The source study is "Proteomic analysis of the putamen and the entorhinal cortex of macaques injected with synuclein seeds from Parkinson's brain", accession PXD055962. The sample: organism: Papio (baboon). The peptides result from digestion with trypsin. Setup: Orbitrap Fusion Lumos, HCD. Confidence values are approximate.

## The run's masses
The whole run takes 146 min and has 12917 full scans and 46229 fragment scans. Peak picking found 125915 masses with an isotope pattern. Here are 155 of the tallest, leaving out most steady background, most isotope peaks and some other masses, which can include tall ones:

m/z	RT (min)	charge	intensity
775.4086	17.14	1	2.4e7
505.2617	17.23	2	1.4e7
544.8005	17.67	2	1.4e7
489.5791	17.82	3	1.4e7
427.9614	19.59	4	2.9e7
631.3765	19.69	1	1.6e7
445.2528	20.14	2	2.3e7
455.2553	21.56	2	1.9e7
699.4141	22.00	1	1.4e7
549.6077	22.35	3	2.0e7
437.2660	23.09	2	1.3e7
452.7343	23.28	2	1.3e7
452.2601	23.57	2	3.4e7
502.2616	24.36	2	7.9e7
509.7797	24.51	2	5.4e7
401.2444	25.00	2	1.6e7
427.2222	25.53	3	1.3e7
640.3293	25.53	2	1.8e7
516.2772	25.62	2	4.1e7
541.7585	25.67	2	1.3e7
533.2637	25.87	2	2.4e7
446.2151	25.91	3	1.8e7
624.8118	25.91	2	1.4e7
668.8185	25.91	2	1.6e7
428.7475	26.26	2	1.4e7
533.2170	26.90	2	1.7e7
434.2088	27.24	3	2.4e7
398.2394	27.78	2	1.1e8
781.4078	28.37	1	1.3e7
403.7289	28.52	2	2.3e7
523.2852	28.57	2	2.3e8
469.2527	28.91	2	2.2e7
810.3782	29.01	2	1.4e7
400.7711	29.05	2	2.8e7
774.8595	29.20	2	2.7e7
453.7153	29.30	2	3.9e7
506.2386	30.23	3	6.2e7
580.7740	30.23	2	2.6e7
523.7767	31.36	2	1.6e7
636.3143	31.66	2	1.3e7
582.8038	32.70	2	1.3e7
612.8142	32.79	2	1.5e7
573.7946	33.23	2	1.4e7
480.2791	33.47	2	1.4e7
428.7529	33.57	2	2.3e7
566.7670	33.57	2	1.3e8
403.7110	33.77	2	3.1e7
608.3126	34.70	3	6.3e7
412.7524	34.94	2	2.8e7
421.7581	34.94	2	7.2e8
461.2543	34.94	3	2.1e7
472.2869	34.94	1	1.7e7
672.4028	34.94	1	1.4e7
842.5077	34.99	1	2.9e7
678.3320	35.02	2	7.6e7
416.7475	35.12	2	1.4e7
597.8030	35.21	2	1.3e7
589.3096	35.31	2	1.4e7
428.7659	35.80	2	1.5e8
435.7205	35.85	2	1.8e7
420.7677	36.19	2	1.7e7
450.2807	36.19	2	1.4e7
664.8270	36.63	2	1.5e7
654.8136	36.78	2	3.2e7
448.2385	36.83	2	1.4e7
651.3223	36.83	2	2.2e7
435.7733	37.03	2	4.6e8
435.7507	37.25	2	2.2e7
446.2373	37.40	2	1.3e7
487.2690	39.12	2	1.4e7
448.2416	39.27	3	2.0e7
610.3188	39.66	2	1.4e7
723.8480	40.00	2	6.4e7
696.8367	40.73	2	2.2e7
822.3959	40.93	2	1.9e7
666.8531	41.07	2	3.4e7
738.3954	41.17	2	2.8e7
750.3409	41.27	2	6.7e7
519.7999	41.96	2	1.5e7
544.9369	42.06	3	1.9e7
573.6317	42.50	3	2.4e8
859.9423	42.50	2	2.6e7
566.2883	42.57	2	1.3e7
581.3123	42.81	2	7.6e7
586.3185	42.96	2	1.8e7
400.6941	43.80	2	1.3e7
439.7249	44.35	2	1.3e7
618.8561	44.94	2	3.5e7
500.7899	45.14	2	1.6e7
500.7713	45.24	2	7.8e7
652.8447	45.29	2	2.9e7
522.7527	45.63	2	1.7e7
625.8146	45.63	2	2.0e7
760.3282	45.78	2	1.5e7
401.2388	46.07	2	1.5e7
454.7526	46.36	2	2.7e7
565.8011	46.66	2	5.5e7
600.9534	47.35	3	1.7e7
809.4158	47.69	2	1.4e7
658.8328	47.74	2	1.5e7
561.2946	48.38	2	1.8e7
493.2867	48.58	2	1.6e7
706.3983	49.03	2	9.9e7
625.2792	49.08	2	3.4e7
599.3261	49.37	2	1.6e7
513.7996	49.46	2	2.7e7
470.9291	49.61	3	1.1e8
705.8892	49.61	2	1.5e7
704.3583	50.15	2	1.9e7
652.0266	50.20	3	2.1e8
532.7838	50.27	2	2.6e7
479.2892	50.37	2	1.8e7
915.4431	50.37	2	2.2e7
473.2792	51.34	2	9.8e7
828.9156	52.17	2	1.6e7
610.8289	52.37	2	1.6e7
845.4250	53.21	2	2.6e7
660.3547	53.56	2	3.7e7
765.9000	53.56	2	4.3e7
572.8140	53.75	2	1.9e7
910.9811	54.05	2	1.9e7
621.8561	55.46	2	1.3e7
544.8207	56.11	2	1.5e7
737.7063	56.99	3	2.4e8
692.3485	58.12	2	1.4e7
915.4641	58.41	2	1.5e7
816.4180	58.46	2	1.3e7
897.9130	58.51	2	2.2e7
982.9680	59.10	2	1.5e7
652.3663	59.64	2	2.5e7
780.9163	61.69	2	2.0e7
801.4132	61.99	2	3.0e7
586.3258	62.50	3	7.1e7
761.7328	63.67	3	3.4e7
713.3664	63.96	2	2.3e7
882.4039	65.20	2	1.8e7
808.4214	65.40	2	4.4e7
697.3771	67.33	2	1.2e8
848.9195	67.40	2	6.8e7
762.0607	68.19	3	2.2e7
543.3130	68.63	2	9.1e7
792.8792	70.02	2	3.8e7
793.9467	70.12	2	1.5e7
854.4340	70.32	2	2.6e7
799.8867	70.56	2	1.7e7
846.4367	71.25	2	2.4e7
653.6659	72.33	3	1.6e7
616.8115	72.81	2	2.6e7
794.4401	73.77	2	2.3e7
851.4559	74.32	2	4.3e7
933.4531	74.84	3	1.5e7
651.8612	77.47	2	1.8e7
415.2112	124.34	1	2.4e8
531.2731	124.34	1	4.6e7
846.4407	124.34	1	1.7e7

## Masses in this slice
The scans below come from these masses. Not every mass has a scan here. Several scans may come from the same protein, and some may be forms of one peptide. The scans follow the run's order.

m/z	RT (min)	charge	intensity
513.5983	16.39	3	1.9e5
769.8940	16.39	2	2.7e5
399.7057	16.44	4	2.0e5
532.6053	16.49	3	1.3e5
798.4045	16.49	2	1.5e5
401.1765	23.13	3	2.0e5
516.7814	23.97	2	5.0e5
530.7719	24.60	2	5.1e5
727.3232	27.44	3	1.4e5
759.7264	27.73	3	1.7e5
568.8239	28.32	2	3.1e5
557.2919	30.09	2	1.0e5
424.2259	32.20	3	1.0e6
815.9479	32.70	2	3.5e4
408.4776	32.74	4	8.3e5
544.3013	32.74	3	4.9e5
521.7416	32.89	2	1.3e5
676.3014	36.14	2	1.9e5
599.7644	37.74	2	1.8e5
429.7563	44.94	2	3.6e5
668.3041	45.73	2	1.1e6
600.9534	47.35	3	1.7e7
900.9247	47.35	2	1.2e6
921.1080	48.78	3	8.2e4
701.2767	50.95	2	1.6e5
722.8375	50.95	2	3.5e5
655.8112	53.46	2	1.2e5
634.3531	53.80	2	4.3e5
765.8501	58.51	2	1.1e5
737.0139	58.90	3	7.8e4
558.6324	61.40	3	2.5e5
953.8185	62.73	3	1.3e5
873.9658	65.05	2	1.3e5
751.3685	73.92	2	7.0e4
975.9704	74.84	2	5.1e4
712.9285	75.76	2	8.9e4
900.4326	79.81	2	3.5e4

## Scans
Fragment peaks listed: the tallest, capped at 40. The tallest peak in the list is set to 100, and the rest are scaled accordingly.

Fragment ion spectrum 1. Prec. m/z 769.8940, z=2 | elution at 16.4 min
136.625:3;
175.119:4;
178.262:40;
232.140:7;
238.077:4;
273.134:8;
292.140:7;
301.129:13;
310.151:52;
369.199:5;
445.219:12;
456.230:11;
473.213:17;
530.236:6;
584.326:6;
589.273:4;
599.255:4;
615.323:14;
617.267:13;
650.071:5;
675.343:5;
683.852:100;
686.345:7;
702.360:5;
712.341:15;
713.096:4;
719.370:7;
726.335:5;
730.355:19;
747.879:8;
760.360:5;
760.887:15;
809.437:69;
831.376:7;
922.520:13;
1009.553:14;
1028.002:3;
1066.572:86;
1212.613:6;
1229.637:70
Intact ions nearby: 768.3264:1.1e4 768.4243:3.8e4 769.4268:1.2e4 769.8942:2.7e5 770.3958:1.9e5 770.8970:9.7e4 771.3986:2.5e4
Fragment matches: y1 (175.12); y2 (232.14); HY-CO internal (273.13); b3-H2O (292.14); HY internal (301.13); b3 (310.15); y3 (369.20); a4 (445.22); y4 (456.23); b4 (473.21); b5 (530.24); y5 (584.33); a6 (589.27); b6-H2O (599.26); y11 2+ (615.32); b6 (617.27); y12-NH3 2+ (675.34); y12 2+ (683.85); a7 (702.36); b7-H2O (712.34); y13 2+ (719.37); b7 (730.36); p-H2O 2+ (760.89); y7 (809.44); y8 (922.52); y9 (1009.55); y10 (1066.57); y11-NH3 (1212.61); y11 (1229.64)
Candidate: TAHYGSLPQKSHGR
Confidence in the match: 99%
From: Myelin basic protein (MBP, A0A8I5NVH2, Papio anubis)

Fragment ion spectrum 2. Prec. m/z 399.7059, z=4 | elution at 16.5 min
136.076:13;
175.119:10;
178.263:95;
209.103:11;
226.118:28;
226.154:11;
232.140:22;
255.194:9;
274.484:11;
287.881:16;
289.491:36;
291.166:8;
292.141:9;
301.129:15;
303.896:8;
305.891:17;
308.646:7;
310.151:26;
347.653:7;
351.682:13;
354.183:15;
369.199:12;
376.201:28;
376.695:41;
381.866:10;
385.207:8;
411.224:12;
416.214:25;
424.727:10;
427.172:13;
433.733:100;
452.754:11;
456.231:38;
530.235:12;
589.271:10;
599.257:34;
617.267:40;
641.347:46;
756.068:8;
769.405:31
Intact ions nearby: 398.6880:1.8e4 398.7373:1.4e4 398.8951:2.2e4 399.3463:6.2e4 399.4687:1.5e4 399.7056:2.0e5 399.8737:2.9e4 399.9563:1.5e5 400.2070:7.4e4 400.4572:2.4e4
Relative to scan 1, the neutral mass is about 57.02 Da heavier. The peaks in common include scan 1's b3, b5, b6, y1, y2, y3 and y4. Shifted by that mass: scan 1's y5 to 641.35.
Fragment matches: imm(Y) (136.08); y1 (175.12); AH internal (209.10); PQ internal (226.12); y2 (232.14); y7 3+ (289.49); b3-H2O (292.14); HY internal (301.13); b3 (310.15); y3 (369.20); y6-H2O 2+ (376.20); y6-NH3 2+ (376.70); y6 2+ (385.21); y7-H2O 2+ (424.73); y7 2+ (433.73); y4 (456.23); b5 (530.24); a6 (589.27); b6-H2O (599.26); b6 (617.27); y5 (641.35); y6 (769.41)
Candidate: TAHYGSLPQK[Carbamidomethyl]SHGR
Confidence in the match: 90%
From: Myelin basic protein (MBP, A0A8I5NVH2, Papio anubis)

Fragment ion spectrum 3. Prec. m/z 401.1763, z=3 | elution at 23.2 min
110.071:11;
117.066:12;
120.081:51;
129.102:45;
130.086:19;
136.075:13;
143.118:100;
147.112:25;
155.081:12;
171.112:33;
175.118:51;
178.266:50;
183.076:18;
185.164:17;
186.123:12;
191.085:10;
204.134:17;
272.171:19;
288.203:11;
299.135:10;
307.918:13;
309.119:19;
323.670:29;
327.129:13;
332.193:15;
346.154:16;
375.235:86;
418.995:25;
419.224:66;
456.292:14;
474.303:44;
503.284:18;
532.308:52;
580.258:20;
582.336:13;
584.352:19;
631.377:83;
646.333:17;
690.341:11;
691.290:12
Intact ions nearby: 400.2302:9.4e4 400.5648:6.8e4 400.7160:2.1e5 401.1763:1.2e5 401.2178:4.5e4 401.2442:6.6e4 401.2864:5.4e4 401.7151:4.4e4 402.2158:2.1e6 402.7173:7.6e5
Fragment matches: imm(F) (120.08); y1-H2O (129.10); y1-NH3 (130.09); y1 (147.11); b2 (186.12); b3 (346.15); y4 (580.26); y5-H2O (691.29)
Candidate: KGC[Carbamidomethyl]FEC[Carbamidomethyl]C[Carbamidomethyl]IK
Confidence in the match: 75%
From: Neuronal membrane glycoprotein M6-a (GPM6A, A0A8I5MVU4, Papio anubis), if the peptide is right

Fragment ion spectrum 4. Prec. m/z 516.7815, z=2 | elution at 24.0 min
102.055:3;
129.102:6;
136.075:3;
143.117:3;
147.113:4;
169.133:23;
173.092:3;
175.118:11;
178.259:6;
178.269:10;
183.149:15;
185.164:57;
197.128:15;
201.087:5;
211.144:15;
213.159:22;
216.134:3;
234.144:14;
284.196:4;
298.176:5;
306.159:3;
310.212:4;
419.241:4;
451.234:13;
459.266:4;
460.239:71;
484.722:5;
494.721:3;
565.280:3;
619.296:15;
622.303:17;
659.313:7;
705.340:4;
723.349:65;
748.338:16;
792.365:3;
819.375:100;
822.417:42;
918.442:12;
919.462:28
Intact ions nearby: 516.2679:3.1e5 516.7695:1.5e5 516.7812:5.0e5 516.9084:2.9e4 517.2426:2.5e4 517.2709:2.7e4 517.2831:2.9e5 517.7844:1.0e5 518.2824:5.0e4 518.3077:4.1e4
Fragment matches: imm(E) (102.06); y1-H2O (129.10); y1 (147.11); PV-CO internal (169.13); a2 (183.15); PV internal (197.13); b2 (211.14); y2-H2O (216.13); y2 (234.14); PVT internal (298.18); b3 (310.21); y9-H2O 2+ (451.23); y9 2+ (460.24); y5 (565.28); y6 (622.30); y7-H2O (705.34); y7 (723.35); y8 (822.42)
Candidate: LPVTGTTESK
Confidence in the match: 99%
From: Ankyrin 2 (ANK2, A0A2I3MZ30, Papio anubis)

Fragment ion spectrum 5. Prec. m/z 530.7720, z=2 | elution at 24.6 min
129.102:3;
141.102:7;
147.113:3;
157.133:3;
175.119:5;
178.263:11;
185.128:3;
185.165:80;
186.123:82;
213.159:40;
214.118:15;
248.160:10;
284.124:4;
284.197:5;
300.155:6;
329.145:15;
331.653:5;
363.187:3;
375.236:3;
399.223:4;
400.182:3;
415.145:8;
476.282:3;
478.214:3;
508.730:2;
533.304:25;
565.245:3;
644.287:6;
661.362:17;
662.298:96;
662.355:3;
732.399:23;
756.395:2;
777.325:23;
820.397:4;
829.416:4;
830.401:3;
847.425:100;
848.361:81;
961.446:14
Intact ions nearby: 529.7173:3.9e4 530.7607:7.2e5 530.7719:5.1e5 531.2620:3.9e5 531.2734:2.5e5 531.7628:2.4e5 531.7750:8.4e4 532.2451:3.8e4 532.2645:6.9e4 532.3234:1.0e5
Fragment matches: y1 (175.12); a2 (186.12); b2 (214.12); b3 (329.15); y3 (375.24); b4 (400.18); y4 (476.28); y5 (533.30); y6 (661.36); y7 (732.40); y8-H2O (829.42); y8-NH3 (830.40); y8 (847.43)
Candidate: [Carbamidomethyl]-GVDAQGTLSR
Confidence in the match: 65%
From: Myelin basic protein (MBP, A0A8I5NVH2, Papio anubis), if the peptide is right

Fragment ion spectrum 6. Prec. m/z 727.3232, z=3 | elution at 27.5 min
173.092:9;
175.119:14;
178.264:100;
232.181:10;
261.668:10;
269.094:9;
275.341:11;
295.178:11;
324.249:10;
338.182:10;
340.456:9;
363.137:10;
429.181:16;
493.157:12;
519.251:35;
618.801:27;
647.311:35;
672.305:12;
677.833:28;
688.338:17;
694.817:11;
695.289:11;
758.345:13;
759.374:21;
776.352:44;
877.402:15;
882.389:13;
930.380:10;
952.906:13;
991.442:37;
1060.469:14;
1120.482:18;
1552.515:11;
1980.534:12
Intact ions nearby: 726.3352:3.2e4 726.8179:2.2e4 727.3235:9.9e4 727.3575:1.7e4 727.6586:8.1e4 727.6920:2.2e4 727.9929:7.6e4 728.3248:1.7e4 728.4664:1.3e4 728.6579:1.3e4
Fragment matches: y1 (175.12); PAME internal (429.18); y4 (519.25); y5 (647.31); y6-H2O (758.35); y6 (776.35); y7 (877.40); y8 (991.44); b10 (1060.47); y9 (1120.48)
Candidate: MKPAMETAAEENTEQSQER
Confidence in the match: 90%
From: Glycoprotein M6B (GPM6B, A0A2I3LRP5, Papio anubis)

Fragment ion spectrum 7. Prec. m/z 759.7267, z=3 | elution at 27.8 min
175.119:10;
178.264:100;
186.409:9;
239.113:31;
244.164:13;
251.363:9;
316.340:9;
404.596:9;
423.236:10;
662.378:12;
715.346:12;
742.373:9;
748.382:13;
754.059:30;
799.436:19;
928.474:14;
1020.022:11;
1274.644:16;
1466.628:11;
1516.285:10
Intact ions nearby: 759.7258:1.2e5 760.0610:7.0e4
Fragment matches: y1 (175.12); b2 (239.11); b4 (423.24); y6 (662.38); p-NH3 3+ (754.06); y7 (799.44); y19 2+ (1020.02)
Candidate: HTALAANTQSQQNIHTTTLAR
Confidence in the match: 90%
From: WD repeat-containing protein 7 (WDR7, A0A096MRX1, Papio anubis)

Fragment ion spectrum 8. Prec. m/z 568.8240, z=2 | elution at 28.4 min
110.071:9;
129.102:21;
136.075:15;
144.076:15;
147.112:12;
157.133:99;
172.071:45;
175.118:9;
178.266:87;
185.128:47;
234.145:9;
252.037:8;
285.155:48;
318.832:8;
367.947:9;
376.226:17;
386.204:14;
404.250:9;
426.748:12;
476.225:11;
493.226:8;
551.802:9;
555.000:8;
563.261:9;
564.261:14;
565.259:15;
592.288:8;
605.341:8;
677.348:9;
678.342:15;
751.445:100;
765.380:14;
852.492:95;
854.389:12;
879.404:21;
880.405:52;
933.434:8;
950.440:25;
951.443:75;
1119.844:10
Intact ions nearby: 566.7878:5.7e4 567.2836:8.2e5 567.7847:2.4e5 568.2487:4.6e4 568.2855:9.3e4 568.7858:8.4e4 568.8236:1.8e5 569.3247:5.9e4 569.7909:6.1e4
Fragment matches: imm(H) (110.07); y1-H2O (129.10); a2 (144.08); y1 (147.11); b2 (172.07); y2 (234.15); b3 (285.16); y7 2+ (376.23); b4 (386.20); y4 (404.25); y8 2+ (426.75); PLHVAS internal (605.34); y7 (751.45); y8 (852.49)
Candidate: NGITPLHVASK
Confidence in the match: 99%
From: Ankyrin 2 (ANK2, A0A2I3MZ30, Papio anubis)

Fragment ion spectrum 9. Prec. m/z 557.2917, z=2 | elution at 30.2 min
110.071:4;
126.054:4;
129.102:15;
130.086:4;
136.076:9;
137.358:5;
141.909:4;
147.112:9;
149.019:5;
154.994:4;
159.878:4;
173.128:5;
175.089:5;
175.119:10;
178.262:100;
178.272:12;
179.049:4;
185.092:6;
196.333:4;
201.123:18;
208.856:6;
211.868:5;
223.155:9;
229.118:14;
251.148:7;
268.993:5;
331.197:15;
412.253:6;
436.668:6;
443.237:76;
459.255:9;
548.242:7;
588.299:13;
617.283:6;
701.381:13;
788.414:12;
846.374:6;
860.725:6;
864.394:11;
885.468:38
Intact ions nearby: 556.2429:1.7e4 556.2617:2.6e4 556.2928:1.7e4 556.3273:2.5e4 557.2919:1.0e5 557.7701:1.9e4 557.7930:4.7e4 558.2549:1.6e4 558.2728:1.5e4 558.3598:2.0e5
Fragment matches: y1-H2O (129.10); y1-NH3 (130.09); y1 (147.11); PS internal (185.09); a2 (201.12); b2 (229.12); y3 (331.20); y9 2+ (443.24); y5 (459.26); y6 (588.30); y7 (701.38); y8 (788.41); y9 (885.47)
Candidate: VEPSLEGAPSK
Confidence in the match: 99%
From: Ermin (ERMN, A0A096MV43, Papio anubis)

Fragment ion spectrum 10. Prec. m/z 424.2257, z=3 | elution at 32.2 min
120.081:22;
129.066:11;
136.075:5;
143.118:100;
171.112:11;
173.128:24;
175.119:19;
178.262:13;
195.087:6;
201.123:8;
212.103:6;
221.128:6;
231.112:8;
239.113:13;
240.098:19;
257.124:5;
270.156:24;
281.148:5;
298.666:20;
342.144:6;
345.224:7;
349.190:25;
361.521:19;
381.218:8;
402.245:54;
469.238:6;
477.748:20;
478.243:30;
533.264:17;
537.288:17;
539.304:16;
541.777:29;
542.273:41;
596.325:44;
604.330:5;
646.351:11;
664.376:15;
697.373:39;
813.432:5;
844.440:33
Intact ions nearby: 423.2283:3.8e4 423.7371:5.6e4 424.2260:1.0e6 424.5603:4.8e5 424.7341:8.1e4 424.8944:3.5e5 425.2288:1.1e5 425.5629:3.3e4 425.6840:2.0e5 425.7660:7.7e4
Fragment matches: imm(F) (120.08); a2 (143.12); b2 (171.11); y1 (175.12); GH internal (195.09); QQ internal (257.12); y5 2+ (270.16); y6 2+ (298.67); y3 (345.22); y7 2+ (349.19); y4 (402.25); y9-H2O 2+ (477.75); y9-NH3 2+ (478.24); y5 (539.30); y10-H2O 2+ (541.78); y10-NH3 2+ (542.27); y6 (596.33); y7 (697.37); y8 (844.44)
Candidate: GLQQFTGHGGLR
Confidence in the match: 99%
From: NADH dehydrogenase [ubiquinone] 1 alpha subcomplex subunit 12 (NDUFA12, A0A096N2Y0, Papio anubis)

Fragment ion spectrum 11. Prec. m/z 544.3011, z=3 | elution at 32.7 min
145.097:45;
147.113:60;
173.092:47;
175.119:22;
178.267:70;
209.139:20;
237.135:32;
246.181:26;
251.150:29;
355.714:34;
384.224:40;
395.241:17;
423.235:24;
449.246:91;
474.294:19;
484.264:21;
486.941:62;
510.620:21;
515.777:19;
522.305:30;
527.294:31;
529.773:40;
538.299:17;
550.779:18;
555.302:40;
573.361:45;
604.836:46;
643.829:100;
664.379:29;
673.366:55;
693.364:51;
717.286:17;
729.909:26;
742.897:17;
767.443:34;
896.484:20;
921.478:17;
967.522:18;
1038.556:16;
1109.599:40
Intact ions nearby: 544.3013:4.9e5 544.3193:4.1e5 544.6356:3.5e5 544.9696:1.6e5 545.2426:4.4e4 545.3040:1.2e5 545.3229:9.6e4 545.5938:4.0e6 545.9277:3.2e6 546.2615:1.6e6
Fragment matches: a2 (145.10); y1 (147.11); b2 (173.09); HV-CO internal (209.14); HV internal (237.14); y2 (246.18); LH internal (251.15); y6 2+ (355.71); y7 2+ (384.22); a4 (395.24); b4 (423.24); y13 3+ (449.25); y4 (474.29); y9 2+ (484.26); y14 3+ (486.94); y15 3+ (510.62); b5 (522.31); b11 2+ (529.77); p-H2O 3+ (538.30); y11 2+ (555.30); y5 (573.36); y12 2+ (604.84); b13 2+ (643.83); b7 (664.38); y13 2+ (673.37); b14 2+ (693.36); y14 2+ (729.91); b15 2+ (742.90); y7 (767.44); y8 (896.48); b10 (921.48); y9 (967.52); y10 (1038.56); y11 (1109.60)
Candidate: TALHVAAAEGHVEVVK
Confidence in the match: 99%
From: glutaminase (GLS, A0A096NG62, Papio anubis)

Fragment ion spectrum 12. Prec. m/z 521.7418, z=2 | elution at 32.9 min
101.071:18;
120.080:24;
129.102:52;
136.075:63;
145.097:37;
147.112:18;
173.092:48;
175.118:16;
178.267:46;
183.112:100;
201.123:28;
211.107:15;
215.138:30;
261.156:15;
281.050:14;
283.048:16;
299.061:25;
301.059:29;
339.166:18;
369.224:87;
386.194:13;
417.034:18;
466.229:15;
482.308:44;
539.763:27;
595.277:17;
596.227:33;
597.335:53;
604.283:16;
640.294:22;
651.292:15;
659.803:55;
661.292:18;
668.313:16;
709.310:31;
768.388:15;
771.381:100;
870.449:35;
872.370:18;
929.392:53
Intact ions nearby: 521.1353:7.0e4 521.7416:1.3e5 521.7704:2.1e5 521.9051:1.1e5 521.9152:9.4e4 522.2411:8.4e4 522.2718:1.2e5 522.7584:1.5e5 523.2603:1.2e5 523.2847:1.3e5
Fragment matches: imm(Y) (136.08); y1 (175.12); y5 (709.31); y6 (872.37); y7 (929.39)
Candidate: LGYC[Carbamidomethyl]NPYR
Confidence in the match: 90%
From: Ferrochelatase (FECH, A0A096MPX9, Papio anubis)

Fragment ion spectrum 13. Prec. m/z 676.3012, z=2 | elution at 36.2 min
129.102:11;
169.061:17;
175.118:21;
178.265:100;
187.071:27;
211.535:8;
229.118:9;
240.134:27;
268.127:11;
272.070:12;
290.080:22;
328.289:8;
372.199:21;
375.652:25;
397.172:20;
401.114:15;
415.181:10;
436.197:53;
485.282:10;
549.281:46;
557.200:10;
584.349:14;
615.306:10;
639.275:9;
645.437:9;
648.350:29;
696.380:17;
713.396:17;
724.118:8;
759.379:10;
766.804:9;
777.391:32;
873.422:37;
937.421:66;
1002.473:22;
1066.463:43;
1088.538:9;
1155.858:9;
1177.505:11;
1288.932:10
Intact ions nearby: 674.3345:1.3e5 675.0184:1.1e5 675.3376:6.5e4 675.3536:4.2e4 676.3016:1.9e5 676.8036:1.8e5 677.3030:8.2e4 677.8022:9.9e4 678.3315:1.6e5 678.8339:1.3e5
Fragment matches: b2-H2O (169.06); y1 (175.12); b2 (187.07); VE internal (229.12); b3-H2O (268.13); EC[Carbamidomethyl]-H2O internal (272.07); EC[Carbamidomethyl] internal (290.08); y3-CH4SO (372.20); b4-H2O (397.17); b4 (415.18); y3 (436.20); y4-CH4SO (485.28); y4 (549.28); b5-H2O (557.20); y5-CH4SO (584.35); y5 (648.35); y6-CH4SO (713.40); y6-H2O (759.38); y6 (777.39); y7-CH4SO (873.42); y7 (937.42); y8 (1066.46)
Candidate: EGVEC[Carbamidomethyl]EVINM[Oxidation]R
Confidence in the match: 99%
From: Pyruvate dehydrogenase E1 component subunit beta (PDHB, A0A2I3MKY6, Papio anubis)

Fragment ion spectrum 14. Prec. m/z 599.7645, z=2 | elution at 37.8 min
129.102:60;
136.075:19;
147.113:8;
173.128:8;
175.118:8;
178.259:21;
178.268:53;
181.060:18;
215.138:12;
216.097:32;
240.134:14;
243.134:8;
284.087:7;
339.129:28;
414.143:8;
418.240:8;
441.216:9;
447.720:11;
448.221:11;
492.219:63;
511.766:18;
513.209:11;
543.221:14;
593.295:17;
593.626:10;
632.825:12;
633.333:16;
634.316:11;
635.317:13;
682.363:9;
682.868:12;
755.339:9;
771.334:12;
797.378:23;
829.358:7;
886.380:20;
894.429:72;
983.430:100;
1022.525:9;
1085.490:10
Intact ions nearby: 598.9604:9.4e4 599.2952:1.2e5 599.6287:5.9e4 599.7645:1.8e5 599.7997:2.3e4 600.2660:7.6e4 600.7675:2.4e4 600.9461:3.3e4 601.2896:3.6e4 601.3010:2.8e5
Fragment matches: y1-H2O (129.10); imm(Y) (136.08); y1 (147.11); b2 (216.10); y3 (441.22); y8 2+ (492.22); PGLC[Carbamidomethyl]N[Deamidated] internal (543.22); y6 (829.36); y7 (886.38); y8 (983.43)
Candidate: SQPGLC[Carbamidomethyl]N[Deamidated]MYK
Confidence in the match: 98%
From: Myelin basic protein (MBP, A0A8I5NVH2, Papio anubis)

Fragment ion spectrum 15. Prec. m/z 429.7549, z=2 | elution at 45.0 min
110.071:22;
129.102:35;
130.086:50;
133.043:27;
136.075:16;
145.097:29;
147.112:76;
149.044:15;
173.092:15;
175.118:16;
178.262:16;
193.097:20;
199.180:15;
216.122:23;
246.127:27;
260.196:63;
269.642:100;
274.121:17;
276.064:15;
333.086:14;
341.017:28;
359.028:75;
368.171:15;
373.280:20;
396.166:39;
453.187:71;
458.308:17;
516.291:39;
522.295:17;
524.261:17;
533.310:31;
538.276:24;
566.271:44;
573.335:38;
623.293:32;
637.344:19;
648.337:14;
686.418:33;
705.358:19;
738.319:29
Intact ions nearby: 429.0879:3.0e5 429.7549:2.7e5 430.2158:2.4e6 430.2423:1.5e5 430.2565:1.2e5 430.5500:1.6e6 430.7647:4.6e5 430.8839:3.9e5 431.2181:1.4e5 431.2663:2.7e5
Fragment matches: a2 (145.10); b2 (173.09); y1 (175.12); y4 (458.31); y5 (573.34); y6 (686.42)
Candidate: TAIDLIGR
Confidence in the match: 90%
From: WD repeat-containing protein 7 (WDR7, A0A096MRX1, Papio anubis)
Probable second peptide in the scan: EFHGLGDC[Carbamidomethyl]IIK/3 at m/z 430.22, with y1 (147.11); y2 (260.20); y3 (373.28); y4 (533.31); y5 (648.34); y6 (705.36)

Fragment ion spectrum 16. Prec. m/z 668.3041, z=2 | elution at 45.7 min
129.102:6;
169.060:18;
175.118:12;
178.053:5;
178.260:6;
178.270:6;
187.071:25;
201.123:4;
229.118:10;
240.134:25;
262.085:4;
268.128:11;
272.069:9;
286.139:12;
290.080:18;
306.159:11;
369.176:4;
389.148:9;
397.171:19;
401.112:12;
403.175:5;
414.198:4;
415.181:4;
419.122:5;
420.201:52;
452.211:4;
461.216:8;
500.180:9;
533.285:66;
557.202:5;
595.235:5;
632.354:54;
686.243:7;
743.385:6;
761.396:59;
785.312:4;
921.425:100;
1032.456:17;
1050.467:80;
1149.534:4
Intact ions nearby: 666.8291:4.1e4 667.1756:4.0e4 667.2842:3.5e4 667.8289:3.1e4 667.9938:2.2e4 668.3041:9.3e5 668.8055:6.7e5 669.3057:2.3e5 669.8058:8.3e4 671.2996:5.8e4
Relative to scan 13, the neutral mass is about 15.99 Da lighter. The peaks in common include scan 13's b2, b4 and y1. Shifted by that mass: that scan's y3 to 420.20, y4 to 533.29, y5 to 632.35, y6 to 761.40, y7 to 921.43.
Fragment matches: b2-H2O (169.06); y1 (175.12); b2 (187.07); VE-CO internal (201.12); VE internal (229.12); EC[Carbamidomethyl]-CO internal (262.09); b3-H2O (268.13); EC[Carbamidomethyl]-H2O internal (272.07); b3 (286.14); EC[Carbamidomethyl] internal (290.08); y2 (306.16); VEC[Carbamidomethyl] internal (389.15); b4-H2O (397.17); EC[Carbamidomethyl]E-H2O internal (401.11); y3-NH3 (403.18); b4 (415.18); EC[Carbamidomethyl]E internal (419.12); y3 (420.20); y7-H2O 2+ (452.21); y7 2+ (461.22); y4 (533.29); b5-H2O (557.20); y5 (632.35); b6-H2O (686.24); y6-H2O (743.39); y6 (761.40); b7-H2O (785.31); y7 (921.43); y8-H2O (1032.46); y8 (1050.47); y9 (1149.53)
Candidate: EGVEC[Carbamidomethyl]EVINMR
Confidence in the match: 99%
From: Pyruvate dehydrogenase E1 component subunit beta (PDHB, A0A2I3MKY6, Papio anubis)

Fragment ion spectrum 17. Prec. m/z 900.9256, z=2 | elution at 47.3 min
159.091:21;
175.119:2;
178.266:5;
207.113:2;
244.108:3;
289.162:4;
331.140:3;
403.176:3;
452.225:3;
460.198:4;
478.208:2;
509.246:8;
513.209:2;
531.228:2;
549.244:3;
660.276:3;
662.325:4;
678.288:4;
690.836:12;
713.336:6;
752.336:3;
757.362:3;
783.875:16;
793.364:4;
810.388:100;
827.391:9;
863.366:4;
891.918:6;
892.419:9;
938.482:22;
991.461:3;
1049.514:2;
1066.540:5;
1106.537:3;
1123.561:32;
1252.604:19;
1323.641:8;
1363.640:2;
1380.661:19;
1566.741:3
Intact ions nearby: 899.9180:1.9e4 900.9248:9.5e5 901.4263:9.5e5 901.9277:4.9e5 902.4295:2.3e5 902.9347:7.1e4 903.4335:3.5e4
Fragment matches: imm(W) (159.09); y1 (175.12); a2 (207.11); WG internal (244.11); y3 (289.16); SWG internal (331.14); b3-H2O (403.18); y4 (452.23); b4-H2O (460.20); b4 (478.21); y5 (509.25); b5 (549.24); b6-H2O (660.28); y13 2+ (662.33); b6 (678.29); y14 2+ (690.84); y7 (713.34); y15 2+ (783.88); y8-NH3 (793.36); y8 (810.39); y16 2+ (827.39); b8 (863.37); p-H2O 2+ (891.92); p-NH3 2+ (892.42); y9 (938.48); b9 (991.46); y10-NH3 (1049.51); y10 (1066.54); y11-NH3 (1106.54); y11 (1123.56); y12 (1252.60); y13 (1323.64); y14-NH3 (1363.64); y14 (1380.66); y15 (1566.74)
Candidate: FSWGAEGQKPGFGYGGR
Confidence in the match: 99%
From: Myelin basic protein (MBP, A0A8I5NVH2, Papio anubis)

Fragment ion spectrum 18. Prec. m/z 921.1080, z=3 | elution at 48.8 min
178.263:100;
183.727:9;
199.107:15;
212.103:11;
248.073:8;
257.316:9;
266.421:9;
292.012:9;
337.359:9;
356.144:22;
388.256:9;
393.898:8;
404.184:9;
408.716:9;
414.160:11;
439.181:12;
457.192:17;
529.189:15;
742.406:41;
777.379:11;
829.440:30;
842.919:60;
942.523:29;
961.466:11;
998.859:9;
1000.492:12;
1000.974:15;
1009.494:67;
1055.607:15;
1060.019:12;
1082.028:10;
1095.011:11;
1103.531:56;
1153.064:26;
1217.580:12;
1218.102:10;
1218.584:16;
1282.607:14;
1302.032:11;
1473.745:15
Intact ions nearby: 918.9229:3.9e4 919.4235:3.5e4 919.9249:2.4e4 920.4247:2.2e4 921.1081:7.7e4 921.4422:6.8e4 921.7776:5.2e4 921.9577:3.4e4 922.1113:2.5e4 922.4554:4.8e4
Fragment matches: b2 (199.11); PEE internal (356.14); b4-H2O (439.18); b4 (457.19); y7 (777.38); y17-NH3 2+ (1000.97); y17 2+ (1009.49); y18 2+ (1060.02); y19-NH3 2+ (1095.01); y19 2+ (1103.53); y20 2+ (1153.06); y21 2+ (1217.58)
Candidate: TPEEVSTPPEEDRLYLQTPTSSER
Confidence in the match: 90%
From: Ankyrin 2 (ANK2, A0A2I3MZ30, Papio anubis)

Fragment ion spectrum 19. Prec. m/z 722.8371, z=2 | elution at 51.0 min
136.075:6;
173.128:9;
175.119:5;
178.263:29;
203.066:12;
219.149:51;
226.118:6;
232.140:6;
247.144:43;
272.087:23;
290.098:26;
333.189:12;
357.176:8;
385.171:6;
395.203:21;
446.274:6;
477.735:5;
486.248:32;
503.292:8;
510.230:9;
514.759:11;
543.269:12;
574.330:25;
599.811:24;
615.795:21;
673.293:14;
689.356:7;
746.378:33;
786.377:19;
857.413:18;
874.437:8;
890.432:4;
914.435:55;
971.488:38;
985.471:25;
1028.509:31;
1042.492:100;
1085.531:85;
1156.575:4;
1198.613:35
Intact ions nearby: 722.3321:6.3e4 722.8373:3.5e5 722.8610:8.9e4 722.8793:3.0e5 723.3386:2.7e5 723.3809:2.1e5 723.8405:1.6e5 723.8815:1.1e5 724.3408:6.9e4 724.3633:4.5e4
Fragment matches: imm(Y) (136.08); y1 (175.12); b2 (203.07); y2 (232.14); b3-H2O (272.09); b3 (290.10); b4-H2O (385.17); y3 (395.20); y4 (510.23); y5 (673.29); y6 (786.38); y7 (857.41); y8 (914.44); y9 (985.47); y10 (1042.49)
Candidate: SDSIGAGALYDYGR
Confidence in the match: 99%
From: NADH-ubiquinone oxidoreductase chain 6 (ND6, K9MUH0, Papio anubis)

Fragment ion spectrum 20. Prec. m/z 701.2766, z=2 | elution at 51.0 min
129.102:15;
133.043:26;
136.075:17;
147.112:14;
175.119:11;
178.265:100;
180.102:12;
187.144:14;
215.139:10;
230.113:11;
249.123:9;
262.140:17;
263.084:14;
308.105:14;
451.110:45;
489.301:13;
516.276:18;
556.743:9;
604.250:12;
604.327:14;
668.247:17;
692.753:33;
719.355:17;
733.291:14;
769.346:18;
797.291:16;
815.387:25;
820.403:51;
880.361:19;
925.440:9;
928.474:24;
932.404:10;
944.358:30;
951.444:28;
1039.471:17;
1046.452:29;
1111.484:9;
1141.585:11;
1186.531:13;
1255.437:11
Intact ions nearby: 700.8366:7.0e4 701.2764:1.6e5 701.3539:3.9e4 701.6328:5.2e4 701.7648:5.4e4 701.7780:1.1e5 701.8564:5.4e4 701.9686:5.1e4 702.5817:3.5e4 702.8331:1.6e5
Fragment matches: y1-H2O (129.10); imm(C(cam)) (133.04); y1 (147.11); y2 (262.14); a2 (263.08); b3 (451.11); y4 (489.30); y5 (604.33); y6 (719.36); y7 (820.40); y8 (951.44); y9 (1111.48); b10 (1255.44)
Candidate: C[Pyro-carbamidomethyl]FC[Carbamidomethyl]MTDDKVDK
Confidence in the match: 75%
From: Ankyrin 2 (ANK2, A0A2I3MZ30, Papio anubis), if the peptide is right

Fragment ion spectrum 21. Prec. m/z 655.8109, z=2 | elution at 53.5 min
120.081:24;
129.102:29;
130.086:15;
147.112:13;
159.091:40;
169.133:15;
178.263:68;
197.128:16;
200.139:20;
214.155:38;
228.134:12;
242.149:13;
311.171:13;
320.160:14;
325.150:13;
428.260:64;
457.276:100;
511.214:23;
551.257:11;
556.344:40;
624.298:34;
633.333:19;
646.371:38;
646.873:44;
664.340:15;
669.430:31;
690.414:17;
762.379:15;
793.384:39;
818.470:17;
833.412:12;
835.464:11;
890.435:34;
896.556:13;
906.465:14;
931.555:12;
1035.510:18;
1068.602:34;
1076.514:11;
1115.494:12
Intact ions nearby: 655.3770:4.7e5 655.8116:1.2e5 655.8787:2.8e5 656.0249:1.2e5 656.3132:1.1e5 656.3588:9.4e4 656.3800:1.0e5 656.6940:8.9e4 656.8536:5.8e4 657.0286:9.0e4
Against scan 17, this peptide measures about 490.23 Da lighter. Moved by the same mass: scan 17's y8 to 320.16 (y3 here), y11 to 633.33 (y6 here), y12 to 762.38 (y7 here), y13 to 833.41 (y8 here), y14 to 890.44 (y9 here).
Fragment matches: imm(F) (120.08); imm(W) (159.09); y3 (320.16); y6 (633.33); y7 (762.38); y8 (833.41); y9 (890.44); y10 (1076.51)
Candidate: FSWGAEGQKPGF
Confidence in the match: 98%
From: Myelin basic protein (MBP, A0A8I5NVH2, Papio anubis)

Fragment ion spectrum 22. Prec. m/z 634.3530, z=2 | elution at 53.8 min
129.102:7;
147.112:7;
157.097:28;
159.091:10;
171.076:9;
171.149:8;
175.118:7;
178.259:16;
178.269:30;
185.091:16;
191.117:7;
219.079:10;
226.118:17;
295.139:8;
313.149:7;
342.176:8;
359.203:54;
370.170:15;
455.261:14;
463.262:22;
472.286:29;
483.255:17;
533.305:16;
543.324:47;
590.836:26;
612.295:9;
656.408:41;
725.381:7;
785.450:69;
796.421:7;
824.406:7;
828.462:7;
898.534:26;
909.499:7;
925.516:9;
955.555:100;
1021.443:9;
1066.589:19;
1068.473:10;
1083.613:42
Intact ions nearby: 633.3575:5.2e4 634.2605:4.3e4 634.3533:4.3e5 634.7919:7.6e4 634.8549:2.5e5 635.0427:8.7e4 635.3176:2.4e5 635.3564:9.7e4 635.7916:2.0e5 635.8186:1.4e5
Fragment matches: a2 (157.10); y1 (175.12); b2 (185.09); PQ internal (226.12); b3-H2O (295.14); b3 (313.15); y3-NH3 (342.18); y3 (359.20); b4 (370.17); y4-NH3 (455.26); y4 (472.29); b5 (483.26); y10-H2O 2+ (533.31); y5 (543.32); y11 2+ (590.84); b6 (612.30); y6 (656.41); b7 (725.38); y7 (785.45); b8 (796.42); y8 (898.53); b9 (909.50); y9 (955.56); y10-NH3 (1066.59); y10 (1083.61)
Candidate: SPQGLELALPSR
Confidence in the match: 99%
From: Ankyrin 2 (ANK2, A0A2I3MZ30, Papio anubis)

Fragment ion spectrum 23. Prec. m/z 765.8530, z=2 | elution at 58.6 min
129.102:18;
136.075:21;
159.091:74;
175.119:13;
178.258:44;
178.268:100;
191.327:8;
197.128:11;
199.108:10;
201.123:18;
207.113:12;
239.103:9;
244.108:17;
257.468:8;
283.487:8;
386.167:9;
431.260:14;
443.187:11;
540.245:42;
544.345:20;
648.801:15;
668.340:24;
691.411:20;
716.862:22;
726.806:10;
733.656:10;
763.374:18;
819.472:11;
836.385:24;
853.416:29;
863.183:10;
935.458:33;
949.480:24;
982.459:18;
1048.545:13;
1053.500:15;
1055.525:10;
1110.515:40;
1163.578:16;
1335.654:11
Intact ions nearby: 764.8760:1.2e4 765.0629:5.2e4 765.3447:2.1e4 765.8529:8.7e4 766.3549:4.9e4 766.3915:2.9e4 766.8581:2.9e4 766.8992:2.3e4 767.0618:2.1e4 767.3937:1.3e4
Relative to scan 21, the neutral mass is about 220.08 Da heavier. Moved by the same mass: that scan's y3 to 540.25 (y5 here), y6 to 853.42 (y8 here), y7 to 982.46 (y9 here), y8 to 1053.50 (y10 here), y9 to 1110.52 (y11 here).
Fragment matches: imm(Y) (136.08); imm(W) (159.09); a2 (207.11); y2 (239.10); WG internal (244.11); y3 (386.17); y4 (443.19); y5 (540.25); y12 2+ (648.80); y6 (668.34); y8-NH3 (836.39); y8 (853.42); y9 (982.46); y10 (1053.50); y11 (1110.52)
Candidate: FSWGAEGQKPGFGY
Confidence in the match: 99%
From: Myelin basic protein (MBP, A0A8I5NVH2, Papio anubis)

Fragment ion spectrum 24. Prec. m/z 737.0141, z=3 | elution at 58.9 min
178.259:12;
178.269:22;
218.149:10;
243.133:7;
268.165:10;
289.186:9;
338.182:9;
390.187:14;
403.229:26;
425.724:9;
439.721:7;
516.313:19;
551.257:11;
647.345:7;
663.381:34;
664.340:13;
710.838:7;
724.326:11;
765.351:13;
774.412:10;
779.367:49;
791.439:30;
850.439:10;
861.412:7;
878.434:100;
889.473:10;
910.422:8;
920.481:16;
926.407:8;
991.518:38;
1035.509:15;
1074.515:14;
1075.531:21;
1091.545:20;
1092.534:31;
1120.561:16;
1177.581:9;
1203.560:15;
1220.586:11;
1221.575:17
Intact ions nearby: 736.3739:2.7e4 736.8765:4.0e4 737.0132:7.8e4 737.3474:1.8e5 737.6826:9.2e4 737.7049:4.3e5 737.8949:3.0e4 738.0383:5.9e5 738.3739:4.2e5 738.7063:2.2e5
Fragment matches: y2 (338.18); y6 (724.33); b8-H2O (779.37); y15-H2O 2+ (861.41); y8 (910.42); b9 (926.41)
Candidate: GPVSETEPEPLYSVEAADYR
Confidence in the match: 60%
From: Src substrate cortactin (CTTN, A0A8I5R0Y8, Papio anubis), if the peptide is right
Probable second peptide in the scan: LGEHNIDVLEGNEQFINAAK/3 at m/z 737.70, with y2 (218.15); y3 (289.19); y4 (403.23); y5 (516.31); b5 (551.26); y6 (663.38); b6 (664.34); y7 (791.44); b8 (878.43); y8 (920.48); b9 (991.52); y10 (1091.55); b10 (1120.56); b11 (1177.58); y11 (1220.59)

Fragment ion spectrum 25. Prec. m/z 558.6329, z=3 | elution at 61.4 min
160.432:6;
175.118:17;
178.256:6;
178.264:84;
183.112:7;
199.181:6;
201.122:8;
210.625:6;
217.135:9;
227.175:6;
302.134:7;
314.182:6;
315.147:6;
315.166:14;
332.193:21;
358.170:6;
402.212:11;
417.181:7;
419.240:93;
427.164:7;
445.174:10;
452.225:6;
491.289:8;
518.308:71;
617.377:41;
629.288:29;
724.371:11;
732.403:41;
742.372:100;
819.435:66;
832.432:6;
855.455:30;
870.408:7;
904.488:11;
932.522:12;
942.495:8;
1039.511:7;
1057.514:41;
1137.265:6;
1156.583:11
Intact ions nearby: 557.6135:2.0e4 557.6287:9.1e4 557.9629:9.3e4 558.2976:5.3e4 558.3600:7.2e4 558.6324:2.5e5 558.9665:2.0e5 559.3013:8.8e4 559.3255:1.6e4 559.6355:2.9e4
Fragment matches: y1 (175.12); b2-NH3 (183.11); LL-CO internal (199.18); LS internal (201.12); LL internal (227.18); SDV internal (302.13); b6 2+ (315.15); y3-NH3 (402.21); y3 (419.24); y4 (518.31); y5 (617.38); b6 (629.29); y6 (732.40); b7 (742.37); y7 (819.44); b8 (855.46); y8 (932.52); b9 (942.50); b10-H2O (1039.51); b10 (1057.51); b11 (1156.58)
Candidate: KAQDEGLLSDVVPFR
Confidence in the match: 99%
From: Trifunctional enzyme subunit beta, mitochondrial (HADHB, A0A2I3MBU6, Papio anubis)

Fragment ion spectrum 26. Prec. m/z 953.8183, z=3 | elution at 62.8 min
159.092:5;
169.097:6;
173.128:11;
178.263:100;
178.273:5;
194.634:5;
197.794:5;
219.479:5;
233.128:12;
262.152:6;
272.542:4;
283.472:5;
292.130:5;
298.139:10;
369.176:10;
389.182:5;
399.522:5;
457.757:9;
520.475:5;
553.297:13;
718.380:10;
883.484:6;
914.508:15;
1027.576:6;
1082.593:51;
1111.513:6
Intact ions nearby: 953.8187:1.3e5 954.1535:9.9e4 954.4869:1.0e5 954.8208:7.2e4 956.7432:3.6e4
Fragment matches: b2 (169.10); y2 (262.15); b3 (298.14); b4 (369.18); y8 2+ (457.76); b6 (553.30); y6 (718.38); y8 (914.51); y10 (1082.59)
Candidate: PAEALAAPSPAQTLENSEPAPVSQLQSR
Confidence in the match: 90%
From: Septin 9 (SEPTIN9, A0A096NT54, Papio anubis)

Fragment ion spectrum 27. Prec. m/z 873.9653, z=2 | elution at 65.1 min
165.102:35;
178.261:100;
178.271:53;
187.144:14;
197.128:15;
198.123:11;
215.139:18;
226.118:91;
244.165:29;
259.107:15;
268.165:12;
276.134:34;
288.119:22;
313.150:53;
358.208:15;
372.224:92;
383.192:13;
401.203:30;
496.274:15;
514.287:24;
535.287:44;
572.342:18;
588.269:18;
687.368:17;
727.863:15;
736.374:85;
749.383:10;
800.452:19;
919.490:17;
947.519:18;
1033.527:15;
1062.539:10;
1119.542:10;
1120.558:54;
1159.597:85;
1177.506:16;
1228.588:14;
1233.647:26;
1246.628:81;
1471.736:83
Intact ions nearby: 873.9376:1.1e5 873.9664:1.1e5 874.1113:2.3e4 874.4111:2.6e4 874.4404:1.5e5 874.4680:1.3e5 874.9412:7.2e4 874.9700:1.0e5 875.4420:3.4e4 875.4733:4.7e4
Fragment matches: a2 (187.14); b2-H2O (197.13); b2 (215.14); b3-H2O (268.17); TAD internal (288.12); y3 (372.22); b4-H2O (383.19); b4 (401.20); b5-H2O (496.27); b5 (514.29); y4 (535.29); y6 (749.38); y8 (919.49); y9 (1033.53); y10 (1120.56); y11 (1233.65)
Candidate: ITADLLSNGIDVYPQK
Confidence in the match: 99%
From: Septin 9 (SEPTIN9, A0A096NT54, Papio anubis)
Probable second peptide in the scan: FQPQSPDFLDITNPK/2 at m/z 873.94, with y2 (244.17); b2 (276.13); y3 (358.21); y5 (572.34); y6 (687.37); y7 (800.45); y8 (947.52); y9 (1062.54); y10 (1159.60); y11 (1246.63); y13 (1471.74)

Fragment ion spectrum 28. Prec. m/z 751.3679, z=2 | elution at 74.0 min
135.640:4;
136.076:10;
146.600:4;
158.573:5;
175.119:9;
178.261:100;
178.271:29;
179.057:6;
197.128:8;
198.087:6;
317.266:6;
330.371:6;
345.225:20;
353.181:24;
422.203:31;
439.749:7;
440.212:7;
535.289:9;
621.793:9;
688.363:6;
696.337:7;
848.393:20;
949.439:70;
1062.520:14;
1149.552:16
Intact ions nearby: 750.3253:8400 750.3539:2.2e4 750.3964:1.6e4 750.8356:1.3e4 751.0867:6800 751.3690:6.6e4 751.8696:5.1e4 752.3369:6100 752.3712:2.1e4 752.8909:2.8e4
Fragment matches: y1 (175.12); a2 (197.13); y3 (345.23); b3 (353.18); b4-H2O (422.20); b4 (440.21); b5-H2O (535.29); y6 (688.36); y7 (848.39); y8 (949.44); y9 (1062.52); y10 (1149.55)
Candidate: [Gln->pyro-Glu]-QIQSLTC[Carbamidomethyl]EVDGLR
Confidence in the match: 99%
From: Vimentin (PRPH, A0A096NAQ5, Papio anubis)

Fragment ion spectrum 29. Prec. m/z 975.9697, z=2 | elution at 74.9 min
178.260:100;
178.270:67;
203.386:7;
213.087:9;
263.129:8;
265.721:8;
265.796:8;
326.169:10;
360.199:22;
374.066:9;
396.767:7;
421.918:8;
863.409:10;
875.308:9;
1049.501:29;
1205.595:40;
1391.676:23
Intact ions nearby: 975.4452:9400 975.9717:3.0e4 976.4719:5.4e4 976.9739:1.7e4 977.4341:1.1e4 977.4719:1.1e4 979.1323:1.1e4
Fragment matches: nothing assigned
Candidate: not identified

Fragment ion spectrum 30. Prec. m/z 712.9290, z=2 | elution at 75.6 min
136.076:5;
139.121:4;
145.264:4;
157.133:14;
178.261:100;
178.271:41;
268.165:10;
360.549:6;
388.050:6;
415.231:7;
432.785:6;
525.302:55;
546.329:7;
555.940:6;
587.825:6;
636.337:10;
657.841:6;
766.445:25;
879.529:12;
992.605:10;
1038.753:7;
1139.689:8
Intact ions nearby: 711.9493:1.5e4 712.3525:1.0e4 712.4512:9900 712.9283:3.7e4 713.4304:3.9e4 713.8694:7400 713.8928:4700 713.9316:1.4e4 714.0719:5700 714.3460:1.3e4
Fragment matches: a2 (157.13); b3-H2O (268.17); b4-H2O (415.23); y5 (525.30); b5 (546.33); y6-NH3 (636.34); y7 (766.45); y8 (879.53); y9 (992.61); y10 (1139.69)
Candidate: ALTFLLLQPPSPK
Confidence in the match: 90%
From: WD repeat-containing protein 7 (WDR7, A0A096MRX1, Papio anubis)

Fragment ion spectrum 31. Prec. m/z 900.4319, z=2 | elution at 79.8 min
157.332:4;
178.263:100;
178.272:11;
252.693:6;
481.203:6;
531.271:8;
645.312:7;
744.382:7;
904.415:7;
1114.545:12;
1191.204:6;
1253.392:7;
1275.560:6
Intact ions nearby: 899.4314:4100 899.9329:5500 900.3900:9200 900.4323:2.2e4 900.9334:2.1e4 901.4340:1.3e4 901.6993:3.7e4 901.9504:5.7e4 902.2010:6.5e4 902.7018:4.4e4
Fragment matches: y4 (531.27); y5 (645.31); y6 (744.38); y7 (904.42); y9 (1114.55)
Candidate: [Gln->pyro-Glu]-QLTLSC[Carbamidomethyl]PLC[Carbamidomethyl]VNPVC[Carbamidomethyl]R
Confidence in the match: 90%
From: Ferrochelatase (FECH, A0A096MPX9, Papio anubis)

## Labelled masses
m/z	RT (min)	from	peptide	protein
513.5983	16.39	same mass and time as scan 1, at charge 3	TAHYGSLPQKSHGR	MBP
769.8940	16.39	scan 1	TAHYGSLPQKSHGR	MBP
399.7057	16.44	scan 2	TAHYGSLPQK[Carbamidomethyl]SHGR	MBP
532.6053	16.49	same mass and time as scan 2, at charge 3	TAHYGSLPQK[Carbamidomethyl]SHGR	MBP
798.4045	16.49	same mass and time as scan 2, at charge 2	TAHYGSLPQK[Carbamidomethyl]SHGR	MBP
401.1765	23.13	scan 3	KGC[Carbamidomethyl]FEC[Carbamidomethyl]C[Carbamidomethyl]IK (uncertain)	GPM6A, if the peptide is right
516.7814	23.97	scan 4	LPVTGTTESK	ANK2
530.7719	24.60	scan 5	[Carbamidomethyl]-GVDAQGTLSR (uncertain)	MBP, if the peptide is right
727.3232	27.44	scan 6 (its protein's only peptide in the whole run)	MKPAMETAAEENTEQSQER	GPM6B (rests on one peptide)
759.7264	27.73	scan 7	HTALAANTQSQQNIHTTTLAR	WDR7
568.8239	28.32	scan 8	NGITPLHVASK	ANK2
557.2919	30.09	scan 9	VEPSLEGAPSK	ERMN
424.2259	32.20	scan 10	GLQQFTGHGGLR	NDUFA12
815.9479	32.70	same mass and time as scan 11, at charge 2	TALHVAAAEGHVEVVK	GLS
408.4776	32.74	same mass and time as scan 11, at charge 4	TALHVAAAEGHVEVVK	GLS
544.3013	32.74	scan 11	TALHVAAAEGHVEVVK	GLS
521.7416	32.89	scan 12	LGYC[Carbamidomethyl]NPYR	FECH
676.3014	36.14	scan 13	EGVEC[Carbamidomethyl]EVINM[Oxidation]R	PDHB
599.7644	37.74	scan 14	SQPGLC[Carbamidomethyl]N[Deamidated]MYK	MBP
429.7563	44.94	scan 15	TAIDLIGR	WDR7
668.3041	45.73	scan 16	EGVEC[Carbamidomethyl]EVINMR	PDHB
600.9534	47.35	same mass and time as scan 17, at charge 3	FSWGAEGQKPGFGYGGR	MBP
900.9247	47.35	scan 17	FSWGAEGQKPGFGYGGR	MBP
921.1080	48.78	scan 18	TPEEVSTPPEEDRLYLQTPTSSER	ANK2
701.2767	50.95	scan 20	C[Pyro-carbamidomethyl]FC[Carbamidomethyl]MTDDKVDK (uncertain)	ANK2, if the peptide is right
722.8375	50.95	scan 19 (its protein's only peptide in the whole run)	SDSIGAGALYDYGR	ND6 (rests on one peptide)
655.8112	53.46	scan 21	FSWGAEGQKPGF	MBP
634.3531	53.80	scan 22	SPQGLELALPSR	ANK2
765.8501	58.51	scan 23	FSWGAEGQKPGFGY	MBP
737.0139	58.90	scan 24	GPVSETEPEPLYSVEAADYR (uncertain)	CTTN, if the peptide is right
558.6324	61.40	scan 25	KAQDEGLLSDVVPFR	HADHB
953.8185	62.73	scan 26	PAEALAAPSPAQTLENSEPAPVSQLQSR	SEPTIN9
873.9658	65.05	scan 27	ITADLLSNGIDVYPQK	SEPTIN9
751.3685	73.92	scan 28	[Gln->pyro-Glu]-QIQSLTC[Carbamidomethyl]EVDGLR	PRPH
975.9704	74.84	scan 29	no label	-
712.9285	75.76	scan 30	ALTFLLLQPPSPK	WDR7
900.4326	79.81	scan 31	[Gln->pyro-Glu]-QLTLSC[Carbamidomethyl]PLC[Carbamidomethyl]VNPVC[Carbamidomethyl]R	FECH

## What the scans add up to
- Scans 1, 2, 14, 17, 21 and 23: 5 peptides of Myelin basic protein (MBP, A0A8I5NVH2, Papio anubis). These scans cover residues 222-231, 239-252 and 287-303 of its 343 residues. Scan 5 may belong here too.
- Scans 4, 8, 18 and 22: 4 peptides of Ankyrin 2 (ANK2, A0A2I3MZ30, Papio anubis). These scans cover residues 280-290, 2064-2073, 2413-2424 and 3805-3828 of its 4144 residues. Scan 20 may belong here too.
- Scans 7, 15 and 30: 3 peptides of WD repeat-containing protein 7 (WDR7, A0A096MRX1, Papio anubis). These scans cover residues 1178-1190, 1200-1207 and 1281-1301 of its 1490 residues.
- Scans 12 and 31: 2 peptides of Ferrochelatase (FECH, A0A096MPX9, Papio anubis). These scans cover residues 297-304 and 404-418 of its 429 residues.
- Scans 26 and 27: 2 peptides of Septin 9 (SEPTIN9, A0A096NT54, Papio anubis). These scans cover residues 195-222 and 461-476 of its 586 residues.